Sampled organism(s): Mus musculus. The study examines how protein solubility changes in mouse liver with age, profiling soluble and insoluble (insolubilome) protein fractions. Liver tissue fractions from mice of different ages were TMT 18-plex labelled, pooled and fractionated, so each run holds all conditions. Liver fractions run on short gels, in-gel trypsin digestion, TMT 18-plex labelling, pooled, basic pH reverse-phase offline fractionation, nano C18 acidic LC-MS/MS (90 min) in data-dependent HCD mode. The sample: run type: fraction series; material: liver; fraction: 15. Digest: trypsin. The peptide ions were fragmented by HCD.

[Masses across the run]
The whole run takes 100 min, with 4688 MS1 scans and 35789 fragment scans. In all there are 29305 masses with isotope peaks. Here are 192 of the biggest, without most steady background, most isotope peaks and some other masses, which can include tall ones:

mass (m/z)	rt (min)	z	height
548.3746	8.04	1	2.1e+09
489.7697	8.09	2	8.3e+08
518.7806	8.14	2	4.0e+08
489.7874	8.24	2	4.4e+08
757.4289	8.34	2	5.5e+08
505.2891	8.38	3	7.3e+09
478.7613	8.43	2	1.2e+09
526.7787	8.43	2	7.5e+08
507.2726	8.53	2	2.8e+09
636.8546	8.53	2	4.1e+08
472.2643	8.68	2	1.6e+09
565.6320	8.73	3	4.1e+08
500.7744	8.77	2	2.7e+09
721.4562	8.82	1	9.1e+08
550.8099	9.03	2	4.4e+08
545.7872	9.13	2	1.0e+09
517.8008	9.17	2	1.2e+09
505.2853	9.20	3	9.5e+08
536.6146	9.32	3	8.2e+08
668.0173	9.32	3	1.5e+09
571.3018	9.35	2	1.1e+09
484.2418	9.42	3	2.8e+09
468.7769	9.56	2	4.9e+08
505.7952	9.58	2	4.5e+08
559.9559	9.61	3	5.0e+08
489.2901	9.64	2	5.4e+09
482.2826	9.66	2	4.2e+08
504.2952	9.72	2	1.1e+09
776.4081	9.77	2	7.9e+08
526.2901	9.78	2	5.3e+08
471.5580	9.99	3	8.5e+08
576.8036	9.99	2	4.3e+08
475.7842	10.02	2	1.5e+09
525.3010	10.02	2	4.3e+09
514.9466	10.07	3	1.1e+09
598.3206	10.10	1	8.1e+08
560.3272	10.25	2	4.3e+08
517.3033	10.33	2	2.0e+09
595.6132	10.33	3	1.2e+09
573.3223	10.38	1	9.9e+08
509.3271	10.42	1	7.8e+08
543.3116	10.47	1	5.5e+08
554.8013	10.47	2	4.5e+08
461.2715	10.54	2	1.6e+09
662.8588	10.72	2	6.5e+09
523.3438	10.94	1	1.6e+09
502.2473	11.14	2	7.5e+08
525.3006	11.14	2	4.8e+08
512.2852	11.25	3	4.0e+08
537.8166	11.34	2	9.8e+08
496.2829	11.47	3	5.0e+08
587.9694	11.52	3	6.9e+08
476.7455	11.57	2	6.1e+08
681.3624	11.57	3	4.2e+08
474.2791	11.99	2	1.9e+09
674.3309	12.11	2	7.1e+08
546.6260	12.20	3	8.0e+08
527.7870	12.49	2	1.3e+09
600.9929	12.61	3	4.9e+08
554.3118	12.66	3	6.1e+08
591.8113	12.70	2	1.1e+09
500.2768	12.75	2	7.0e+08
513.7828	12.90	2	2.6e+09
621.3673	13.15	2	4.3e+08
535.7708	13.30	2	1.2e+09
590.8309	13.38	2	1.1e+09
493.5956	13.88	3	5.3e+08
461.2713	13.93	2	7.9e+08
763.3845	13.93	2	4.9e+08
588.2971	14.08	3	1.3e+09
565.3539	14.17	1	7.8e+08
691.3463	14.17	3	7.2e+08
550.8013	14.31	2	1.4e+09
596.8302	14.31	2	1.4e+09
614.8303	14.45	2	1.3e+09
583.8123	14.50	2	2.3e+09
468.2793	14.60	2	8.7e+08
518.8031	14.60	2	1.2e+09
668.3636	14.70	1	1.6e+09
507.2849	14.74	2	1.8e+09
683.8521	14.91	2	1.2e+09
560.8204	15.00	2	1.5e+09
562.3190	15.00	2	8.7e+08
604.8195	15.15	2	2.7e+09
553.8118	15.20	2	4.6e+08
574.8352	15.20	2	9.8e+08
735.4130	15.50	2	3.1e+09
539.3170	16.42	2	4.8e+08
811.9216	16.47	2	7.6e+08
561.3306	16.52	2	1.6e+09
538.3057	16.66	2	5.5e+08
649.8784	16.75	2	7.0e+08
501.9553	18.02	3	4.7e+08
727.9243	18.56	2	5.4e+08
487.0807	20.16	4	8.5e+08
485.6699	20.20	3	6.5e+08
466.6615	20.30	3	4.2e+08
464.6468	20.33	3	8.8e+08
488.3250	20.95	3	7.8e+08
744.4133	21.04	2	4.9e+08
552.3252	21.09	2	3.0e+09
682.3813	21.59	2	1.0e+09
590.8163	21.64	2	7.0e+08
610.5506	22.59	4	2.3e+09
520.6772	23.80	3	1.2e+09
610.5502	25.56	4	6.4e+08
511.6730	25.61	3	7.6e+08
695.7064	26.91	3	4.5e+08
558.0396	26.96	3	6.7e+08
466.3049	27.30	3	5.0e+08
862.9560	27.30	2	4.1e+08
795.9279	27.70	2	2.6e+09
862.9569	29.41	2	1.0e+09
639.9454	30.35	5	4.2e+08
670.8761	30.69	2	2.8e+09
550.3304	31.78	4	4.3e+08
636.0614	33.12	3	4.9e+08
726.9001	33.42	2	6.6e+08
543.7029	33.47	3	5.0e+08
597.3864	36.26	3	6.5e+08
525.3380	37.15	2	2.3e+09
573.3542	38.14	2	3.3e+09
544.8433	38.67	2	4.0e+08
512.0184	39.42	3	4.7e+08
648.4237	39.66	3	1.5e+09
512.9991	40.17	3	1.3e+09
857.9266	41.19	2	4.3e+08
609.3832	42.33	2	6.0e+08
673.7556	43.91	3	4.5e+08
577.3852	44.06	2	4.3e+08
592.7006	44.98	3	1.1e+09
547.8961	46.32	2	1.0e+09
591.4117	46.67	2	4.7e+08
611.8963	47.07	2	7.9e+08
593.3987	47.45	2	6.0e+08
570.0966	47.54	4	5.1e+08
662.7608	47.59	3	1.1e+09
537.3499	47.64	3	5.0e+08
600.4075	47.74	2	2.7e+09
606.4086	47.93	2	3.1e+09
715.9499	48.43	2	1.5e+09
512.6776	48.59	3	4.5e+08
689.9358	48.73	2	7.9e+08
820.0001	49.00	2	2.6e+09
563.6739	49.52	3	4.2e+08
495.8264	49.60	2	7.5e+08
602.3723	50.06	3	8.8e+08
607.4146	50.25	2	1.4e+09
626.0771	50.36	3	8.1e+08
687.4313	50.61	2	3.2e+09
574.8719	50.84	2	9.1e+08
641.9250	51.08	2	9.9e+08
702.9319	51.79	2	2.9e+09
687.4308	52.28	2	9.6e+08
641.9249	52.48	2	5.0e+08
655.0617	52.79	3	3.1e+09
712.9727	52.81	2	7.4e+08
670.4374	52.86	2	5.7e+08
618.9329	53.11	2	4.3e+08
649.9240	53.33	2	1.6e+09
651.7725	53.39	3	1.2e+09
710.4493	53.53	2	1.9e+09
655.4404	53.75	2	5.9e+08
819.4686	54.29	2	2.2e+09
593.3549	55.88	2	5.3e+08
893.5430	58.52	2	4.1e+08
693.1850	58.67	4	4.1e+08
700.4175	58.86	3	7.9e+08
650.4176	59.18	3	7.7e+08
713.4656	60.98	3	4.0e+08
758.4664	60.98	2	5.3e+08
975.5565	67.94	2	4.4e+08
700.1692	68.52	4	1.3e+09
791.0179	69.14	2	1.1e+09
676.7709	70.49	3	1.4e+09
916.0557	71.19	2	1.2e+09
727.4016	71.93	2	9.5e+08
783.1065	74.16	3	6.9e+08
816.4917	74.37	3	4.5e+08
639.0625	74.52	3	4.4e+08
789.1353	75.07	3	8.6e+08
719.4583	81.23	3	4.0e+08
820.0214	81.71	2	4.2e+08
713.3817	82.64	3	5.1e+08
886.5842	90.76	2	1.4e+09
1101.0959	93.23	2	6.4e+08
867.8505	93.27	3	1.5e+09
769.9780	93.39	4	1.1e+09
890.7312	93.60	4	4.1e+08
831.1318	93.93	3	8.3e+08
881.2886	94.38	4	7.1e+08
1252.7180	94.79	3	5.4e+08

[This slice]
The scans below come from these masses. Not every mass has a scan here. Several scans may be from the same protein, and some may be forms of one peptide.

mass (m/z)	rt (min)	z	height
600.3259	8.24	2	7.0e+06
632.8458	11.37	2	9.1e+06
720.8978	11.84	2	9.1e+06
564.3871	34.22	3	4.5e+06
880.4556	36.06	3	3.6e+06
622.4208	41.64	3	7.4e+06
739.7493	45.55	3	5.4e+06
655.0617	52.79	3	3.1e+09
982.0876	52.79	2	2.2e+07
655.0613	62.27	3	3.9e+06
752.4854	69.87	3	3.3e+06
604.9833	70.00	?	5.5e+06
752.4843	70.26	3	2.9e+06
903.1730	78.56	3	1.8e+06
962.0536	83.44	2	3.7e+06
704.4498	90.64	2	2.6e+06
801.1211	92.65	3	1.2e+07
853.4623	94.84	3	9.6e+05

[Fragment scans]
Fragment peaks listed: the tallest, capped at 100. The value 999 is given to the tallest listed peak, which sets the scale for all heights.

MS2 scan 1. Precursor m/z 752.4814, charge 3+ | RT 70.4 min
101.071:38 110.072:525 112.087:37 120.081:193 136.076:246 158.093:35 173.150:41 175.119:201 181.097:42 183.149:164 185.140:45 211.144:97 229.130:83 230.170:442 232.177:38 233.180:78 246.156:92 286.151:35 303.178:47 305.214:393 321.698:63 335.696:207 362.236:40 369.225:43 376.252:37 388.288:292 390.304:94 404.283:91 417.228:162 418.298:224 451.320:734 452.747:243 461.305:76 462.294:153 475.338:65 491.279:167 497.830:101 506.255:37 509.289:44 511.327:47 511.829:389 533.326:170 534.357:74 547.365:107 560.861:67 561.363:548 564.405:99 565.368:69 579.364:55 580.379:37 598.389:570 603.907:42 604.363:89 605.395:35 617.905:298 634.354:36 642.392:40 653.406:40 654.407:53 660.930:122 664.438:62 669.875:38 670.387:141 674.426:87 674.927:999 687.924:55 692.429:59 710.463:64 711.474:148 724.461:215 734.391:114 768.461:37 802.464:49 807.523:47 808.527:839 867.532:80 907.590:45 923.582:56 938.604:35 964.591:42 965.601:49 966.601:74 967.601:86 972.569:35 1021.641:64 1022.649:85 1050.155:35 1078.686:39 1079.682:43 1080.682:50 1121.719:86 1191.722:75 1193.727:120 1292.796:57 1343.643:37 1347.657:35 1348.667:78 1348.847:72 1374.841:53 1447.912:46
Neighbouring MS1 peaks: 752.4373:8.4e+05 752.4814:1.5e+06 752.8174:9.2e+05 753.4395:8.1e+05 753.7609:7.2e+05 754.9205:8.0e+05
Shortlist:
#1 (tmtpro)-GEK(tmtpro)VVINVPIFK(tmtpro) (prob. 99%)
Fragment ions:
mz,ion
120.081,imm(F)
183.149,internal PI-CO
211.144,internal PI
305.214,cleaved tag
362.236,b1
451.320,y1
462.294,b3++
491.279,b2
511.327,y6++
511.829,b4++
561.363,b5++
580.379,y2-H2O
598.389,y2
617.905,b6++
674.927,b7++
711.474,y3
724.461,b8++
808.527,y4
907.590,y5
923.582,b3
938.604,y11-H2O++
1021.641,y6
1022.649,b4
1121.719,b5
1348.847,b7
1447.912,b8

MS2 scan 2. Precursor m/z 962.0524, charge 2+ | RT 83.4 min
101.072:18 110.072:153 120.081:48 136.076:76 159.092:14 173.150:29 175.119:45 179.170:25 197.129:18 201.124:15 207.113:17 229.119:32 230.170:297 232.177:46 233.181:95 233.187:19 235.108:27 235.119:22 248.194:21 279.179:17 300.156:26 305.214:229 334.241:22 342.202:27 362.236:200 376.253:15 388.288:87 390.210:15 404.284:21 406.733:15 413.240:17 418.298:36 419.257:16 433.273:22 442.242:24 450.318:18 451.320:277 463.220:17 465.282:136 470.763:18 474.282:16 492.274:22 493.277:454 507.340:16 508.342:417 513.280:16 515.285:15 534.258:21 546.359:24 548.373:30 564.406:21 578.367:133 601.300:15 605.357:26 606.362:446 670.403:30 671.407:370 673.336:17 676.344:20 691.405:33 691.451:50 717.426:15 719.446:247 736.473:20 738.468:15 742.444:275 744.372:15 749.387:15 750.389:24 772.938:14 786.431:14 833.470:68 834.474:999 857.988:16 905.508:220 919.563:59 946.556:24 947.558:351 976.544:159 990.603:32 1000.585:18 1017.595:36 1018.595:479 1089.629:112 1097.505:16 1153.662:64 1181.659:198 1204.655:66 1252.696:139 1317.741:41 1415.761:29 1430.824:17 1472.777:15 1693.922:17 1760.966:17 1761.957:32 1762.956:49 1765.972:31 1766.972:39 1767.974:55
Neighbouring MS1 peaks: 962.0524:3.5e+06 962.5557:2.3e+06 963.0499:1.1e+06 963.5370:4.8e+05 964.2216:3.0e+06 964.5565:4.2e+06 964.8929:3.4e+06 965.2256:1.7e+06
Shortlist:
#1 (tmtpro)-GMLLDLAYAYGK(tmtpro) (prob. 99%)
Fragment ions:
mz,ion
136.076,imm(Y)
201.124,internal LD-CO
207.113,internal AY-CO
229.119,internal LD
235.108,internal AY
300.156,internal DLA
305.214,cleaved tag
334.241,a1
342.202,internal LLD
362.236,b1
413.240,internal LDLA
451.320,y1
463.220,internal DLAY
465.282,a2
493.277,b2
508.342,y2
578.367,a3
606.362,b3
671.407,y3
691.451,a4
719.446,b4
742.444,y4
834.474,b5
905.508,y5
919.563,a6
947.558,b6
976.544,y6
990.603,a7
1000.585,b7-H2O
1018.595,b7
1089.629,y7
1153.662,a8
1181.659,b8
1204.655,y8
1252.696,b9
1317.741,y9
1415.761,b10
1430.824,y10
1472.777,b11

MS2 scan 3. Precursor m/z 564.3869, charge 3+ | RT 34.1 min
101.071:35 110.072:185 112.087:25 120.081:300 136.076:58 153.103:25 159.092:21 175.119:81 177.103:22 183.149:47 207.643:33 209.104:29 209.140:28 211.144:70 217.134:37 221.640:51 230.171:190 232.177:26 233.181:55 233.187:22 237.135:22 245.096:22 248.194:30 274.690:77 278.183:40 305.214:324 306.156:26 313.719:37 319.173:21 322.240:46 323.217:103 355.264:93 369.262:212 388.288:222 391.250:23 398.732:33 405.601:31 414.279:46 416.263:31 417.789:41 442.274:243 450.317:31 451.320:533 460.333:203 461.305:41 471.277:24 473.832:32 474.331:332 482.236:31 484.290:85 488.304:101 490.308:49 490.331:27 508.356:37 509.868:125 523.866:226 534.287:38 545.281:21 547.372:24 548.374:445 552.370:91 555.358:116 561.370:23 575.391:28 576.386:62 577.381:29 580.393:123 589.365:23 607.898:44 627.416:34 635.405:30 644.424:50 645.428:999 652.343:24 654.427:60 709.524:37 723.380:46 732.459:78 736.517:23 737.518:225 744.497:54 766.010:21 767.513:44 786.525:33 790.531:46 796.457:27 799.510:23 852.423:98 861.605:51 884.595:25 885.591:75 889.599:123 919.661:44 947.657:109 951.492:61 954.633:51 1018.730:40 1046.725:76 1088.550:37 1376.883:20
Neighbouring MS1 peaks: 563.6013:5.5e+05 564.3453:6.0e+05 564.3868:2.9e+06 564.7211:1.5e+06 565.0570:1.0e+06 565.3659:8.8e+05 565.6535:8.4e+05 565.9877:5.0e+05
Shortlist:
#1 (tmtpro)-K(tmtpro)PLVPPK(tmtpro) (prob. 99%)
Fragment ions:
mz,ion
183.149,internal PL-CO
211.144,internal PL
274.690,y2++
305.214,cleaved tag
323.217,y3++
369.262,b1++
417.789,b2++
451.320,y1
474.331,b3++
523.866,b4++
548.374,y2
627.416,y3-H2O
645.428,y3
709.524,a1
737.518,b1
744.497,y4
919.661,a3
947.657,b3
954.633,y6
1018.730,a4
1046.725,b4

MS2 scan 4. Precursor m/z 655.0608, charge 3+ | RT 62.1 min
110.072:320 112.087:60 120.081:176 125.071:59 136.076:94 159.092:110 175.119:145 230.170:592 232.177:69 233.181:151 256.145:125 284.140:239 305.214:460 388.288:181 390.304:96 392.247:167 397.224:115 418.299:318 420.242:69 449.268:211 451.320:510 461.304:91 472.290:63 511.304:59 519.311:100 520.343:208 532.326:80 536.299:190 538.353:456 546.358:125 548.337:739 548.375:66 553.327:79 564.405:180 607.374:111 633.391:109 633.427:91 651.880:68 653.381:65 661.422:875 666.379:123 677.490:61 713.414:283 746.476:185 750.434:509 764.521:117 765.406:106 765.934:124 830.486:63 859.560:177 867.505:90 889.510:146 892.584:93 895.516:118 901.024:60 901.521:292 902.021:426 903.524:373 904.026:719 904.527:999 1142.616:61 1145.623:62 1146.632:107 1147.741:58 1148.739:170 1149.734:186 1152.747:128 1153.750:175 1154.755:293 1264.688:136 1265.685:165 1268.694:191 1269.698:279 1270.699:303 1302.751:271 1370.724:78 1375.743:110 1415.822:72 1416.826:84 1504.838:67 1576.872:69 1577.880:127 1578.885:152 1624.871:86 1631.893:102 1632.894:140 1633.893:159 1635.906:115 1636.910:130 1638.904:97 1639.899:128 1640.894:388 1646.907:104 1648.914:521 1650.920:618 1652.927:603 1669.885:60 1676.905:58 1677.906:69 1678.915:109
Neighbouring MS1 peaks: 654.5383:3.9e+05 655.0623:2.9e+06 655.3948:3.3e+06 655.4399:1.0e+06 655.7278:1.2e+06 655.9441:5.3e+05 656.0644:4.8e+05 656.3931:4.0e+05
Shortlist:
#1 (tmtpro)-SGVLPWLRPDSK(tmtpro) (prob. 99%)
Fragment ions:
mz,ion
112.087,imm(R-NH3)
159.092,imm(W)
305.214,cleaved tag
392.247,b1
397.224,internal LPW
449.268,b2
451.320,y1
520.343,a3
538.353,y2
548.337,b3
553.327,internal PWLR
607.374,b8++
633.427,a4
651.880,y8++
653.381,y3
661.422,b4
713.414,b10++
750.434,y4
765.406,internal PWLRPD
889.510,y5-NH3
1302.751,y8

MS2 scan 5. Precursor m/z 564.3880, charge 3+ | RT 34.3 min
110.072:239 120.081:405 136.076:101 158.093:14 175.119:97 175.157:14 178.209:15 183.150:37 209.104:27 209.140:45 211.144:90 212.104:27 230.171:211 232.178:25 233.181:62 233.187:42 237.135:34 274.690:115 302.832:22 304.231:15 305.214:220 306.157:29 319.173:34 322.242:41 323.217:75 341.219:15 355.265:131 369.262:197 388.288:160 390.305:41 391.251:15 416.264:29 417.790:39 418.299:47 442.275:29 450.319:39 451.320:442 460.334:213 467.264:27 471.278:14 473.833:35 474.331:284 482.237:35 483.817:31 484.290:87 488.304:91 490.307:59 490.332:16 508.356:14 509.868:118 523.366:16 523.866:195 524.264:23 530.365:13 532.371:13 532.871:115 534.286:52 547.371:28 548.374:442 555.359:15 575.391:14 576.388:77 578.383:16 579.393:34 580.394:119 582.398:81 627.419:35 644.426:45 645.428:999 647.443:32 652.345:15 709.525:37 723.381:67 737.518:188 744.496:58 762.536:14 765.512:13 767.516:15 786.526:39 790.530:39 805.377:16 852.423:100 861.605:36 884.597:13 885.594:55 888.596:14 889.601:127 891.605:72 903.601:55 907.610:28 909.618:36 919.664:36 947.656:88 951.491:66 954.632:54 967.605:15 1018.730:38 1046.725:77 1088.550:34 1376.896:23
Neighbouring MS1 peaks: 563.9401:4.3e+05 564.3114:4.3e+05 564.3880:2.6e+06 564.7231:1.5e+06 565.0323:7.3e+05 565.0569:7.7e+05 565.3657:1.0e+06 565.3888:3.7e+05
Same precursor as scan 3 and at about the same time. The peaks in common include scan 3's b4++, y1, y2, y2++, y3, y3++, y4 and y6.
Shortlist:
#1 (tmtpro)-K(tmtpro)PLVPPK(tmtpro) (prob. 99%)
Fragment ions:
mz,ion
183.150,internal PL-CO
211.144,internal PL
274.690,y2++
305.214,cleaved tag
323.217,y3++
369.262,b1++
417.790,b2++
451.320,y1
474.331,b3++
523.866,b4++
530.365,y2-H2O
548.374,y2
627.419,y3-H2O
645.428,y3
709.525,a1
737.518,b1
744.496,y4
919.664,a3
947.656,b3
954.632,y6
1018.730,a4
1046.725,b4

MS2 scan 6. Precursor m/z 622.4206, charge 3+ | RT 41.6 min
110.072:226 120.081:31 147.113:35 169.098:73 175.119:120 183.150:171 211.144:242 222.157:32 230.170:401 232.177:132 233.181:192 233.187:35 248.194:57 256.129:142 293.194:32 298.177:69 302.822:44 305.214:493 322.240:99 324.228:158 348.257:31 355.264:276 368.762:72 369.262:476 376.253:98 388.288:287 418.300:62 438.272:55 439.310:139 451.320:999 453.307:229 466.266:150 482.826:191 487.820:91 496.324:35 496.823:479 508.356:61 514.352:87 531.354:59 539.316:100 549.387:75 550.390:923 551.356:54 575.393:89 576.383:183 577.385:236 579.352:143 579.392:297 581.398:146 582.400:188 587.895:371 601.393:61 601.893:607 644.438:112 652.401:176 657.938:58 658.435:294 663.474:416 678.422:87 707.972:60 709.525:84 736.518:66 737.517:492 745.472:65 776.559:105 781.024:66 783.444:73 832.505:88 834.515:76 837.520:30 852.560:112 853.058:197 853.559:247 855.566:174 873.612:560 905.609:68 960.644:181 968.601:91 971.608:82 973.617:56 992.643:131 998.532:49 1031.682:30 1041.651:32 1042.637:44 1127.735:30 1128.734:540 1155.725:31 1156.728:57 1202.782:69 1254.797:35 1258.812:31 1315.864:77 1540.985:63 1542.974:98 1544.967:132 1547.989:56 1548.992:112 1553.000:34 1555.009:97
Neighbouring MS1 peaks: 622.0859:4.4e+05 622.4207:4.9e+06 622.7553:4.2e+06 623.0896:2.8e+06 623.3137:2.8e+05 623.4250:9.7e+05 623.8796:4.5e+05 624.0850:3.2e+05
Shortlist:
#1 (tmtpro)-K(tmtpro)PASPLIVK(tmtpro) (prob. 99%)
Fragment ions:
mz,ion
169.098,internal PA
183.150,internal PL-CO
211.144,internal PL
256.129,internal PAS
298.177,internal SPL
305.214,cleaved tag
324.228,internal PLI
369.262,b1++
451.320,y1
453.307,b3++
466.266,internal PASPL
487.820,b4-H2O++
496.823,b4++
550.390,y2
579.352,internal PASPLI
601.893,b6++
658.435,b7++
663.474,y3
707.972,b8++
709.525,a1
737.517,b1
776.559,y4
873.612,y5
905.609,b3
960.644,y6
992.643,b4
1031.682,y7
1128.734,y8
1202.782,b6
1315.864,b7

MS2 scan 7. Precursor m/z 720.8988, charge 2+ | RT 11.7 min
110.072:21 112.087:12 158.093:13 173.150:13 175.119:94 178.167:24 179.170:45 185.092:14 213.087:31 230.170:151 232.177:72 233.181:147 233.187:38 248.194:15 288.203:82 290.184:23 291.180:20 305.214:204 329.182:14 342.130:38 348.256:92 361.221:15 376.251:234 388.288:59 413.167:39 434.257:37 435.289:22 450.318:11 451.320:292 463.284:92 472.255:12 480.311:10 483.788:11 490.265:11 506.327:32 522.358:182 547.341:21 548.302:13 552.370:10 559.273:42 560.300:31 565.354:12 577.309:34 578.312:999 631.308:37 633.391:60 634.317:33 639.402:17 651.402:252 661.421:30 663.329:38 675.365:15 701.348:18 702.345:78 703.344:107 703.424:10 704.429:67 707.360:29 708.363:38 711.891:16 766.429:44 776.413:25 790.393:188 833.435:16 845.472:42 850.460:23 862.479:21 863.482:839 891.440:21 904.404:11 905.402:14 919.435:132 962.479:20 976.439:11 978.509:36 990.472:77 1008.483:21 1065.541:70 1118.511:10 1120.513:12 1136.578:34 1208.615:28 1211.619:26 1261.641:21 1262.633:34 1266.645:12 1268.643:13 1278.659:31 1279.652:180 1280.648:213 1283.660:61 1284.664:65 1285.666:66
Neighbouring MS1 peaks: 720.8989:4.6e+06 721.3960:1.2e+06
Shortlist:
#1 (tmtpro)-ASDPDEAK(tmtpro) (prob. 99%)
Fragment ions:
mz,ion
185.092,internal DP-CO
213.087,internal DP
305.214,cleaved tag
342.130,internal PDE
348.256,a1
376.251,b1
413.167,internal PDEA
435.289,a2
451.320,y1
463.284,b2
522.358,y2
560.300,b3-H2O
578.312,b3
633.391,y3-H2O
651.402,y3
675.365,b4
711.891,prec-H2O++
766.429,y4
790.393,b5
845.472,y5-H2O
863.482,y5
891.440,a6
919.435,b6
962.479,a7
978.509,y6
990.472,b7
1065.541,y7

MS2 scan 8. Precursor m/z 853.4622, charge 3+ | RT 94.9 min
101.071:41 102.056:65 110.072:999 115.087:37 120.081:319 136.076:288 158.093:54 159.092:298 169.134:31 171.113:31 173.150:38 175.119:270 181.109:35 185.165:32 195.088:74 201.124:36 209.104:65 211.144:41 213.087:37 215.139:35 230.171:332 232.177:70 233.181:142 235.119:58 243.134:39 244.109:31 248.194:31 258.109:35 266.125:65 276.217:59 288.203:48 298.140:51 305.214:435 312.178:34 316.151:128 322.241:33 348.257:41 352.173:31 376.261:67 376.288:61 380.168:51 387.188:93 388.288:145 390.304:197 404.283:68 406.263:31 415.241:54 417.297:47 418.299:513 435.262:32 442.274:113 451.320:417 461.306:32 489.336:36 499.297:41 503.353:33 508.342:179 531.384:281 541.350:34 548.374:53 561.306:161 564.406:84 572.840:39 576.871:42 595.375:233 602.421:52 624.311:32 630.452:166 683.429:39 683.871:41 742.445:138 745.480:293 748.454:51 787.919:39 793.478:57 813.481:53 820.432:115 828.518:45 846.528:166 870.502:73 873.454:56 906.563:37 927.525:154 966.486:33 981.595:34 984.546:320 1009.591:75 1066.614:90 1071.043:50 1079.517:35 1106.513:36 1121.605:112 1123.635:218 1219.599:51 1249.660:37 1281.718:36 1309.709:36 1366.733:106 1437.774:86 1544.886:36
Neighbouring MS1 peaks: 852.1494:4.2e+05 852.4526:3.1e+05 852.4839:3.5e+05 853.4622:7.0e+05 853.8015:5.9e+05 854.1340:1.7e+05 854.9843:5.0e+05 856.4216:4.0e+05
Shortlist:
#1 (tmtpro)-IIVDTYGGWGAHGGGAFSGK(tmtpro) (prob. 99%)
Fragment ions:
mz,ion
110.072,imm(H)
120.081,imm(F)
136.076,imm(Y)
159.092,imm(W)
181.109,internal AH-CO
195.088,internal HG
209.104,internal AH
244.109,internal GW
266.125,internal GAH
298.140,internal VDT-H2O
305.214,cleaved tag
316.151,internal VDT
390.304,a1
418.299,b1
451.320,y1
508.342,y2
531.384,b2
561.306,y9++
595.375,y3
630.452,b3
742.445,y4
745.480,b4
787.919,b12++
813.481,y5
828.518,b5-H2O
846.528,b5
870.502,y6
873.454,b15++
927.525,y7
981.595,a6
984.546,y8
1009.591,b6
1066.614,b7
1071.043,y19++
1121.605,y9
1123.635,b8
1249.660,y11
1281.718,a9
1309.709,b9
1366.733,b10
1437.774,b11

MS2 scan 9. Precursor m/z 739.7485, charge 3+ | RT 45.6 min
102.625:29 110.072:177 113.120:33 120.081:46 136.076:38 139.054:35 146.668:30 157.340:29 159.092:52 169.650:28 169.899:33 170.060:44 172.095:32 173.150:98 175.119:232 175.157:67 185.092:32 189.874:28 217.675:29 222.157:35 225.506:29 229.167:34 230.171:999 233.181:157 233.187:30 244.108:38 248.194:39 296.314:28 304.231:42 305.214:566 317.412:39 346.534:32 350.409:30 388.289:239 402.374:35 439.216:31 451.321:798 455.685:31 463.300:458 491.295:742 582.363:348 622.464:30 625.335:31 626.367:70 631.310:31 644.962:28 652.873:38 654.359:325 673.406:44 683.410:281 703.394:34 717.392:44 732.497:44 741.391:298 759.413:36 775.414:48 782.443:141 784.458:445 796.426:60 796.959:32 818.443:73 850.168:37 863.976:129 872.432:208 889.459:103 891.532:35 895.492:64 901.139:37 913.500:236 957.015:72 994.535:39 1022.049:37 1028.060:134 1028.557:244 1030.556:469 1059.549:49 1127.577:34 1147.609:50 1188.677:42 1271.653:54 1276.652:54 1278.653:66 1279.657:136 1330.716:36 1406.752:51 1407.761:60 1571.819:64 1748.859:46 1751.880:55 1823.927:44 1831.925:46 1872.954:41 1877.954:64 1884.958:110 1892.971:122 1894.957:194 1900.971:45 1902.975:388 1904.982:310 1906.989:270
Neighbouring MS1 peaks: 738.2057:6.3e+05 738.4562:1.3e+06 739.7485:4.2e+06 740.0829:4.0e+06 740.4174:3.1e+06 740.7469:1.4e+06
Shortlist:
#1 (tmtpro)-WYSMK(tmtpro)ETTMK(tmtpro) (prob. 99%)
Fragment ions:
mz,ion
136.076,imm(Y)
159.092,imm(W)
305.214,cleaved tag
451.321,y1
463.300,a1
491.295,b1
582.363,y2
626.367,a2
652.873,b5++
654.359,b2
673.406,y6++
683.410,y3
717.392,b6++
741.391,b3
782.443,y8++
784.458,y4
818.443,b8++
863.976,y9++
872.432,b4
895.492,y5-H2O
913.500,y5

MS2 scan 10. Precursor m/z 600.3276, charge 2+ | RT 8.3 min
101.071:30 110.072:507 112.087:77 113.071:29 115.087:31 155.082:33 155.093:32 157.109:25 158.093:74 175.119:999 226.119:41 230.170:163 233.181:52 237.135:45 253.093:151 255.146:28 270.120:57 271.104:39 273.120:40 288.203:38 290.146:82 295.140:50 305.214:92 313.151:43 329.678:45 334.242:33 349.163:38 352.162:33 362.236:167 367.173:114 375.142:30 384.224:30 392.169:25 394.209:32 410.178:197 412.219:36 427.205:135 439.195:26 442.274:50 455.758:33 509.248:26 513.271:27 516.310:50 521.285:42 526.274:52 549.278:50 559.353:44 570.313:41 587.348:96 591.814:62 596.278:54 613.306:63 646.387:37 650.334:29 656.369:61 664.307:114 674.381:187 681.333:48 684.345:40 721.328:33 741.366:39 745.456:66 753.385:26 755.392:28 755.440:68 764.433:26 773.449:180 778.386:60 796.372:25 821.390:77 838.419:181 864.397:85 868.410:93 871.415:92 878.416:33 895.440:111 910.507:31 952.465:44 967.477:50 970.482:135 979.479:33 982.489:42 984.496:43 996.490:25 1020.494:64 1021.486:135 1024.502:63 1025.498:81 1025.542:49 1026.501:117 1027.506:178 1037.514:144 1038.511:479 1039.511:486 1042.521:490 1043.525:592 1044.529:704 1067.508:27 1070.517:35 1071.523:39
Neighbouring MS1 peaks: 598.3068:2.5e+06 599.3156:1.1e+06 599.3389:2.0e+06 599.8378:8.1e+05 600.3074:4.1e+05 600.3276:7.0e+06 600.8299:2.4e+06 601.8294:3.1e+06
Shortlist:
#1 (tmtpro)-GPGASVHDR (prob. 99%)
Fragment ions:
mz,ion
110.072,imm(H)
112.087,imm(R-NH3)
157.109,y1-H2O
158.093,y1-NH3
175.119,y1
226.119,internal PGA
273.120,y2-NH3
290.146,y2
305.214,cleaved tag
313.151,internal PGAS
334.242,a1
352.162,internal VHD
362.236,b1
410.178,y3-NH3
412.219,internal PGASV
427.205,y3
439.195,internal SVHD
455.758,b7++
509.248,y4-NH3
513.271,b8++
516.310,b3
526.274,y4
549.278,internal PGASVH
559.353,a4
587.348,b4
591.814,prec-NH3++
596.278,y5-NH3
613.306,y5
646.387,a5
656.369,b5-H2O
674.381,b5
684.345,y6
741.366,y7
745.456,a6
755.440,b6-H2O
773.449,b6
821.390,y8-NH3
838.419,y8
910.507,b7
1025.542,b8

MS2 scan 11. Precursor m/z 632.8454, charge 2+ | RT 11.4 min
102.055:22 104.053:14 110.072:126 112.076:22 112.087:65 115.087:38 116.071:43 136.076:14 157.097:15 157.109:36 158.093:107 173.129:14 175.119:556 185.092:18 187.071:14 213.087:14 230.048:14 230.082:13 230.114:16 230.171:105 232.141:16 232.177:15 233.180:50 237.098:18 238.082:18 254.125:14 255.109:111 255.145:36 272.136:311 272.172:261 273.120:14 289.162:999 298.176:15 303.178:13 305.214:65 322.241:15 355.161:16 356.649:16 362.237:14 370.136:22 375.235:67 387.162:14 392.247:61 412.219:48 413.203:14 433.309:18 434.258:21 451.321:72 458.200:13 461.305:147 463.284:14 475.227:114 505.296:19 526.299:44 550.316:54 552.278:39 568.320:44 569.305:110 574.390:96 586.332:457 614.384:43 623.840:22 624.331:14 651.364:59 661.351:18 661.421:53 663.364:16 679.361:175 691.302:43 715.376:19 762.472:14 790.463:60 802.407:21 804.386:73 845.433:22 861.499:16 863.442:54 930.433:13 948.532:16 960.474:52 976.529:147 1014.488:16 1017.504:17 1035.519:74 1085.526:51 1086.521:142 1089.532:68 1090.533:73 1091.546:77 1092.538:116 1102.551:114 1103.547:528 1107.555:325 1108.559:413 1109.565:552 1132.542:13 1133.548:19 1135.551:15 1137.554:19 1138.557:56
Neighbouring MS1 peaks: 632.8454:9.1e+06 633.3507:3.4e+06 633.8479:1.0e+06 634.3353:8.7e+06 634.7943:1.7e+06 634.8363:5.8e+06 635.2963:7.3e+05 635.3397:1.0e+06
Shortlist:
#1 (tmtpro)-SASEPSLNR (prob. 99%)
Fragment ions:
mz,ion
102.055,imm(E)
112.087,imm(R-NH3)
157.109,y1-H2O
158.093,y1-NH3
175.119,y1
272.136,y2-NH3
289.162,y2
298.176,internal PSL
305.214,cleaved tag
392.247,b1
412.219,internal PSLN
463.284,b2
550.316,b3
568.320,y5-H2O
569.305,y5-NH3
586.332,y5
623.840,prec-H2O++
624.331,prec-NH3++
651.364,a4
661.351,b4-H2O
679.361,b4
715.376,y6
802.407,y7
845.433,b6-H2O
863.442,b6
948.532,a7
976.529,b7

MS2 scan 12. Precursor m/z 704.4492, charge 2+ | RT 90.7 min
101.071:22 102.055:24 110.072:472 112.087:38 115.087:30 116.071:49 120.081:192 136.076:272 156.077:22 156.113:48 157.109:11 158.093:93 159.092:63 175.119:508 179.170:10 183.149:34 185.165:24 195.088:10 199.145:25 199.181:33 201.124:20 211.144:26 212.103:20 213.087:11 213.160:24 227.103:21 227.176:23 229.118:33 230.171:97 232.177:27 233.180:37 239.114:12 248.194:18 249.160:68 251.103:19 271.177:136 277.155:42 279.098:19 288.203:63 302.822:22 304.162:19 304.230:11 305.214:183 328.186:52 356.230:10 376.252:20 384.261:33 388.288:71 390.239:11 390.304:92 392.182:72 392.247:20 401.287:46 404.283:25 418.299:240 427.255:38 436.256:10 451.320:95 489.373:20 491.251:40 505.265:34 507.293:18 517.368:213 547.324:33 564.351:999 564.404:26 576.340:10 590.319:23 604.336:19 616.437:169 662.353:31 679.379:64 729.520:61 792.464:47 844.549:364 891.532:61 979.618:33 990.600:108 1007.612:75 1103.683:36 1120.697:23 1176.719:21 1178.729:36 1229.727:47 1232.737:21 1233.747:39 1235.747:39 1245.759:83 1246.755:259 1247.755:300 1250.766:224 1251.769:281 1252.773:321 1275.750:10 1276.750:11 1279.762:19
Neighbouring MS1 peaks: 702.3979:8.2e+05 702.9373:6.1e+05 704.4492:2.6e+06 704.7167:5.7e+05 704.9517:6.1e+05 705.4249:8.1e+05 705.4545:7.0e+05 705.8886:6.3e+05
Shortlist:
#1 (tmtpro)-LVVLDYIIR (prob. 99%)
Fragment ions:
mz,ion
112.087,imm(R-NH3)
136.076,imm(Y)
157.109,y1-H2O
158.093,y1-NH3
175.119,y1
185.165,internal VL-CO
199.145,internal VV
199.181,internal II-CO
201.124,internal LD-CO
213.160,internal VL
227.176,internal II
229.118,internal LD
249.160,internal YI-CO
251.103,internal DY-CO
271.177,y2-NH3
277.155,internal YI
279.098,internal DY
288.203,y2
305.214,cleaved tag
328.186,internal VLD
384.261,y3-NH3
390.239,internal YII
390.304,a1
392.182,internal LDY
401.287,y3
418.299,b1
427.255,internal VVLD
489.373,a2
491.251,internal VLDY
505.265,internal LDYI
517.368,b2
547.324,y4-NH3
564.351,y4
616.437,b3
662.353,y5-NH3
679.379,y5
729.520,b4
792.464,y6
844.549,b5
891.532,y7
979.618,a6
990.600,y8
1007.612,b6
1120.697,b7

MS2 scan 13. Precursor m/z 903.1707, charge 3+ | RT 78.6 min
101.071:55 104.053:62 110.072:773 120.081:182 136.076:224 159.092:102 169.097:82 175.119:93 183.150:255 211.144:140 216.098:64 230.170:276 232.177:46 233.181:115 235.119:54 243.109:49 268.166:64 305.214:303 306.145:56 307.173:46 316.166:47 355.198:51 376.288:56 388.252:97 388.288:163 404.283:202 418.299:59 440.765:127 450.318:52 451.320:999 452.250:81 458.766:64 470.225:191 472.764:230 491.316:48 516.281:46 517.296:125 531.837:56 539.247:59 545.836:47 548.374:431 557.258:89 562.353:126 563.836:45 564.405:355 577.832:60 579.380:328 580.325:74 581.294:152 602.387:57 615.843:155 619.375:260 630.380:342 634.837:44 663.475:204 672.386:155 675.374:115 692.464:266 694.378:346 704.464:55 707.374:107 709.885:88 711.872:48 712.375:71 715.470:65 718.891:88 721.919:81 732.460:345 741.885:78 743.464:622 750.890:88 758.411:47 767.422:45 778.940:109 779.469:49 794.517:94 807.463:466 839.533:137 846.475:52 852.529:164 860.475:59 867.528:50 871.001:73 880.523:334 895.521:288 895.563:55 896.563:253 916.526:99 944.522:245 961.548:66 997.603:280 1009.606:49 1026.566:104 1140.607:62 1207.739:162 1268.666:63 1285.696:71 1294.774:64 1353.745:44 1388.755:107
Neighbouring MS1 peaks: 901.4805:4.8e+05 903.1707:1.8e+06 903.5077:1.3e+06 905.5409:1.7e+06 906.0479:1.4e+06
Shortlist:
#1 (tmtpro)-M(ox)ELLHPLGSDSPITGFLQK(tmtpro) (prob. 99%)
Fragment ions:
mz,ion
101.071,imm(Q)
104.053,imm(M)
110.072,imm(H)
120.081,imm(F)
268.166,internal PLG
305.214,cleaved tag
306.145,internal TGF
355.198,internal PLGS
451.320,y1
452.250,b1
470.225,internal PLGSD
472.764,b5++
516.281,internal PITGF
517.296,b2-CH4SO
557.258,internal PLGSDS
562.353,y2-NH3
577.832,b7++
579.380,y2
581.294,b2
630.380,b3-CH4SO
692.464,y3
694.378,b3
707.374,b10++
741.885,b11-H2O++
743.464,b4-CH4SO
750.890,b11++
779.469,a4
807.463,b4
839.533,y4
880.523,b5-CH4SO
896.563,y5
916.526,a5
944.522,b5
997.603,y6
1207.739,y8
1294.774,y9

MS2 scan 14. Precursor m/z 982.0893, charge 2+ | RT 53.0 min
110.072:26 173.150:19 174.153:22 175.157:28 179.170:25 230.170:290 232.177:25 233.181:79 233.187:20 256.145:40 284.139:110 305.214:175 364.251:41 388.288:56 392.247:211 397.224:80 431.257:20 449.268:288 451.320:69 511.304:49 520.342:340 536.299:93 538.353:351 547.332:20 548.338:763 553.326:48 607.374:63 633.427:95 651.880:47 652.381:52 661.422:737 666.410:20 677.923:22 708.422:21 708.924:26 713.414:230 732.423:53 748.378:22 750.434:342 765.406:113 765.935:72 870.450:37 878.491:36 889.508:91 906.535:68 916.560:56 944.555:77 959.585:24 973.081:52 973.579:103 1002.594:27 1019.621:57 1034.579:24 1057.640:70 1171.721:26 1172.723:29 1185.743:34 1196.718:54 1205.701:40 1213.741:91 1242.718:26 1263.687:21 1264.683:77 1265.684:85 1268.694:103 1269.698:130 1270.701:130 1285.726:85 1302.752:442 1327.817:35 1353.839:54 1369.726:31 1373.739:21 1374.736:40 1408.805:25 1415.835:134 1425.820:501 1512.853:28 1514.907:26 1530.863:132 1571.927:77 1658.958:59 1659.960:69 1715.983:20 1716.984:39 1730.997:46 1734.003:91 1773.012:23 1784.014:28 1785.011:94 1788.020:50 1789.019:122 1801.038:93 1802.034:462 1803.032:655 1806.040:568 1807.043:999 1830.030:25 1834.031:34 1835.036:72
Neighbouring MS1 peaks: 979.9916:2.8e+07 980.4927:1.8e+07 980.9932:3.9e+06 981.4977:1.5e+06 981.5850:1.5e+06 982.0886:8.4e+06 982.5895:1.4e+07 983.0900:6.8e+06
The same neutral mass as scan 4, at another charge, but 9 min earlier. Recurring here: that scan's b4, b8++, b10++, y1, y2, y4, y8 and y8++.
Shortlist:
#1 (tmtpro)-SGVLPWLRPDSK(tmtpro) (prob. 99%)
Fragment ions:
mz,ion
256.145,internal PW-CO
284.139,internal PW
305.214,cleaved tag
364.251,a1
392.247,b1
397.224,internal LPW
431.257,b2-H2O
449.268,b2
451.320,y1
520.342,a3
538.353,y2
548.338,b3
553.326,internal PWLR
607.374,b8++
633.427,a4
651.880,y8++
652.381,y8++ 13C
661.422,b4
708.422,y9++
708.924,y9++ 13C
713.414,b10++
732.423,y4-H2O
750.434,y4
765.406,internal PWLRPD
889.508,y5-NH3
906.535,y5
916.560,a6
944.555,b6
973.081,prec-H2O++
973.579,prec-NH3++
1002.594,y6-NH3
1019.621,y6
1057.640,b7
1185.743,a8
1196.718,b8-NH3
1205.701,y7
1213.741,b8
1285.726,y8-NH3
1302.752,y8
1408.805,b10-NH3
1415.835,y9
1425.820,b10
1512.853,b11
1514.907,y10
1571.927,y11

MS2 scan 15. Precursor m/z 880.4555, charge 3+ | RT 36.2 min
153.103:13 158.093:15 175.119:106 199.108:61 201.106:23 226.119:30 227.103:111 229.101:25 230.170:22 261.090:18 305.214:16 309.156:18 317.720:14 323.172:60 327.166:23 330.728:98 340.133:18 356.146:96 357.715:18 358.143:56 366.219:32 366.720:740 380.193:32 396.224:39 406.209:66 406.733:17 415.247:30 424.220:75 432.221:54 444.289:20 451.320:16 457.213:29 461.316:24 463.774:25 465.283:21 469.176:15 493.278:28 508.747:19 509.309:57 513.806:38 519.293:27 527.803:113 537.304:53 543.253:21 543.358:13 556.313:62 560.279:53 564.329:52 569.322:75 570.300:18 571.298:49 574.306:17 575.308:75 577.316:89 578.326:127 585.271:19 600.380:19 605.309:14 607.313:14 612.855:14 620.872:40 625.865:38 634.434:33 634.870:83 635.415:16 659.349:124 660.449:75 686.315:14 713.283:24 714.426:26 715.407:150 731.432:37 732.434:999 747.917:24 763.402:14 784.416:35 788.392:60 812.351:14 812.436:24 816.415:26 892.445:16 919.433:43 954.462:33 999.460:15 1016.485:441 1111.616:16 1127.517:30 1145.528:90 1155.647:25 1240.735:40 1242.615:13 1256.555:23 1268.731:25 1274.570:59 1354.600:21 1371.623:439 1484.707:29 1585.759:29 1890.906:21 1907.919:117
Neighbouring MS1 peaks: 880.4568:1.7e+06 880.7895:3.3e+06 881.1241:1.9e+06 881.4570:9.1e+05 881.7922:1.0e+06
Shortlist:
#1 (tmtpro)-RVGDPPQTLPEEPMEVQGAER (prob. 99%)
Fragment ions:
mz,ion
158.093,y1-NH3
175.119,y1
199.108,internal PE-CO
201.106,internal PM-CO
226.119,internal PQ
227.103,internal PE
229.101,internal PM
261.090,internal ME
305.214,cleaved tag
309.156,internal PQT-H2O
323.172,internal PPQ
327.166,internal PQT
340.133,internal EPM-H2O
356.146,internal PEE
357.715,b4-H2O++
358.143,internal EPM
366.720,b4++
406.733,b5-NH3++
415.247,b5++
424.220,internal PPQT
432.221,y4
457.213,internal PMEV
461.316,b1
463.774,b6++
508.747,y9++
519.293,b7-NH3++
527.803,b7++
537.304,internal PPQTL
543.253,y5-NH3
543.358,b2-NH3
560.279,y5
569.322,b8-H2O++
578.326,b8++
585.271,internal PMEVQ
600.380,b3-NH3
625.865,b9-H2O++
634.870,b9++
659.349,y6
686.315,y12++
713.283,internal PEEPME
714.426,b4-H2O
715.407,b4-NH3
732.434,b4
747.917,b11++
788.392,y7
812.436,b12++
919.433,y8
954.462,y17++
999.460,y9-NH3
1016.485,y9
1127.517,y10-H2O
1145.528,y10
1155.647,b8
1240.735,a9
1256.555,y11-H2O
1268.731,b9
1274.570,y11
1354.600,y12-NH3
1371.623,y12
1484.707,y13
1585.759,y14
1890.906,y17-NH3
1907.919,y17

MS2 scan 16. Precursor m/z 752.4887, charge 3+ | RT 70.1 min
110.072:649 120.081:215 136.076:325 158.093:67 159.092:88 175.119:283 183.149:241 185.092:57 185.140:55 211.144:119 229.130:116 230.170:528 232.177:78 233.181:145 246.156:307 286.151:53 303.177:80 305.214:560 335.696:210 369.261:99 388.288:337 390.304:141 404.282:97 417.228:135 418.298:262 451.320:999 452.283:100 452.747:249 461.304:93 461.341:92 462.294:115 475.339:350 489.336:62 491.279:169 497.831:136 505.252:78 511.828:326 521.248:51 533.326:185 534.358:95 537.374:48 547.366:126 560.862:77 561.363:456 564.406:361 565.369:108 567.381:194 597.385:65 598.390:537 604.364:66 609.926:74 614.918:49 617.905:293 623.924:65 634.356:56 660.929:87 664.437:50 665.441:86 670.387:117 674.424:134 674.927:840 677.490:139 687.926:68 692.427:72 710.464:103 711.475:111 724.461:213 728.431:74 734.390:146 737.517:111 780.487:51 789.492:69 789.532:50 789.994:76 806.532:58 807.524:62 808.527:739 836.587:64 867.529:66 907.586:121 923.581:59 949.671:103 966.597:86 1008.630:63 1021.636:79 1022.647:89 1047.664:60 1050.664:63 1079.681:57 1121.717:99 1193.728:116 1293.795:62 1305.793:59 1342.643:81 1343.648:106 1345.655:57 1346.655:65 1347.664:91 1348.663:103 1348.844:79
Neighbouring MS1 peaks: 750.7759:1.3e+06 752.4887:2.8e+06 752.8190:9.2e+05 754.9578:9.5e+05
Same precursor as scan 1 and at about the same time. The peaks in common include that scan's b7++, b8++, y1, y2, y3, y4, y5 and y6.
Shortlist:
#1 (tmtpro)-GEK(tmtpro)VVINVPIFK(tmtpro) (prob. 90%)
Fragment ions:
mz,ion
120.081,imm(F)
305.214,cleaved tag
451.320,y1
462.294,b3++
491.279,b2
511.828,b4++
561.363,b5++
598.390,y2
617.905,b6++
674.927,b7++
711.475,y3
724.461,b8++
808.527,y4
907.586,y5
923.581,b3
1021.636,y6
1022.647,b4
1121.717,b5
1348.844,b7

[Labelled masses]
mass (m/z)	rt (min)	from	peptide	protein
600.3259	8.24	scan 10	(tmtpro)-GPGASVHDR	Bag6
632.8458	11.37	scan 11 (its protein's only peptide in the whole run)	(tmtpro)-SASEPSLNR	Braf (rests on one peptide)
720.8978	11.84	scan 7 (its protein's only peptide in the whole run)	(tmtpro)-ASDPDEAK(tmtpro)	Flii (rests on one peptide)
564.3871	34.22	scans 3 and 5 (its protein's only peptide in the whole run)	(tmtpro)-K(tmtpro)PLVPPK(tmtpro)	Apbb1ip (rests on one peptide)
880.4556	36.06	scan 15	(tmtpro)-RVGDPPQTLPEEPMEVQGAER	Bag6
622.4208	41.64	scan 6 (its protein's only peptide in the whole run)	(tmtpro)-K(tmtpro)PASPLIVK(tmtpro)	Gprin3 (rests on one peptide)
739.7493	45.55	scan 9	(tmtpro)-WYSMK(tmtpro)ETTMK(tmtpro)	Fgg
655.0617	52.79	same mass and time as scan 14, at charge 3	(tmtpro)-SGVLPWLRPDSK(tmtpro)	Mat1a
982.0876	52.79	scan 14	(tmtpro)-SGVLPWLRPDSK(tmtpro)	Mat1a
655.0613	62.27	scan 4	(tmtpro)-SGVLPWLRPDSK(tmtpro)	Mat1a
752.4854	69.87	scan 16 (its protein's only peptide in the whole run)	(tmtpro)-GEK(tmtpro)VVINVPIFK(tmtpro)	Gclc (rests on one peptide)
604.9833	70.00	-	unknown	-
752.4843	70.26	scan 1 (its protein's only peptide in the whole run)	(tmtpro)-GEK(tmtpro)VVINVPIFK(tmtpro)	Gclc (rests on one peptide)
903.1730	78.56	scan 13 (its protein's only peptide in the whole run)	(tmtpro)-M(ox)ELLHPLGSDSPITGFLQK(tmtpro)	Mcee (rests on one peptide)
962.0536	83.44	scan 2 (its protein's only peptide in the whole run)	(tmtpro)-GMLLDLAYAYGK(tmtpro)	Tbrg4 (rests on one peptide)
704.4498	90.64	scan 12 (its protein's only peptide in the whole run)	(tmtpro)-LVVLDYIIR	Pi4k2a (rests on one peptide)
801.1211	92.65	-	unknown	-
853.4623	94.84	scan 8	(tmtpro)-IIVDTYGGWGAHGGGAFSGK(tmtpro)	Mat1a (or a close relative)

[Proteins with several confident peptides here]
- Scans 4, 8 and 14: 2 peptides of S-adenosylmethionine synthase isoform type-1 (Mat1a, Q91X83). These scans cover residues 171-182 and 267-286 of its 396 residues. 1 of the peptides could also come from a close relative.
- Scans 10 and 15: 2 peptides of Large proline-rich protein BAG6 (Bag6, Q9Z1R2). These scans cover residues 119-127 and 964-984 of its 1154 residues.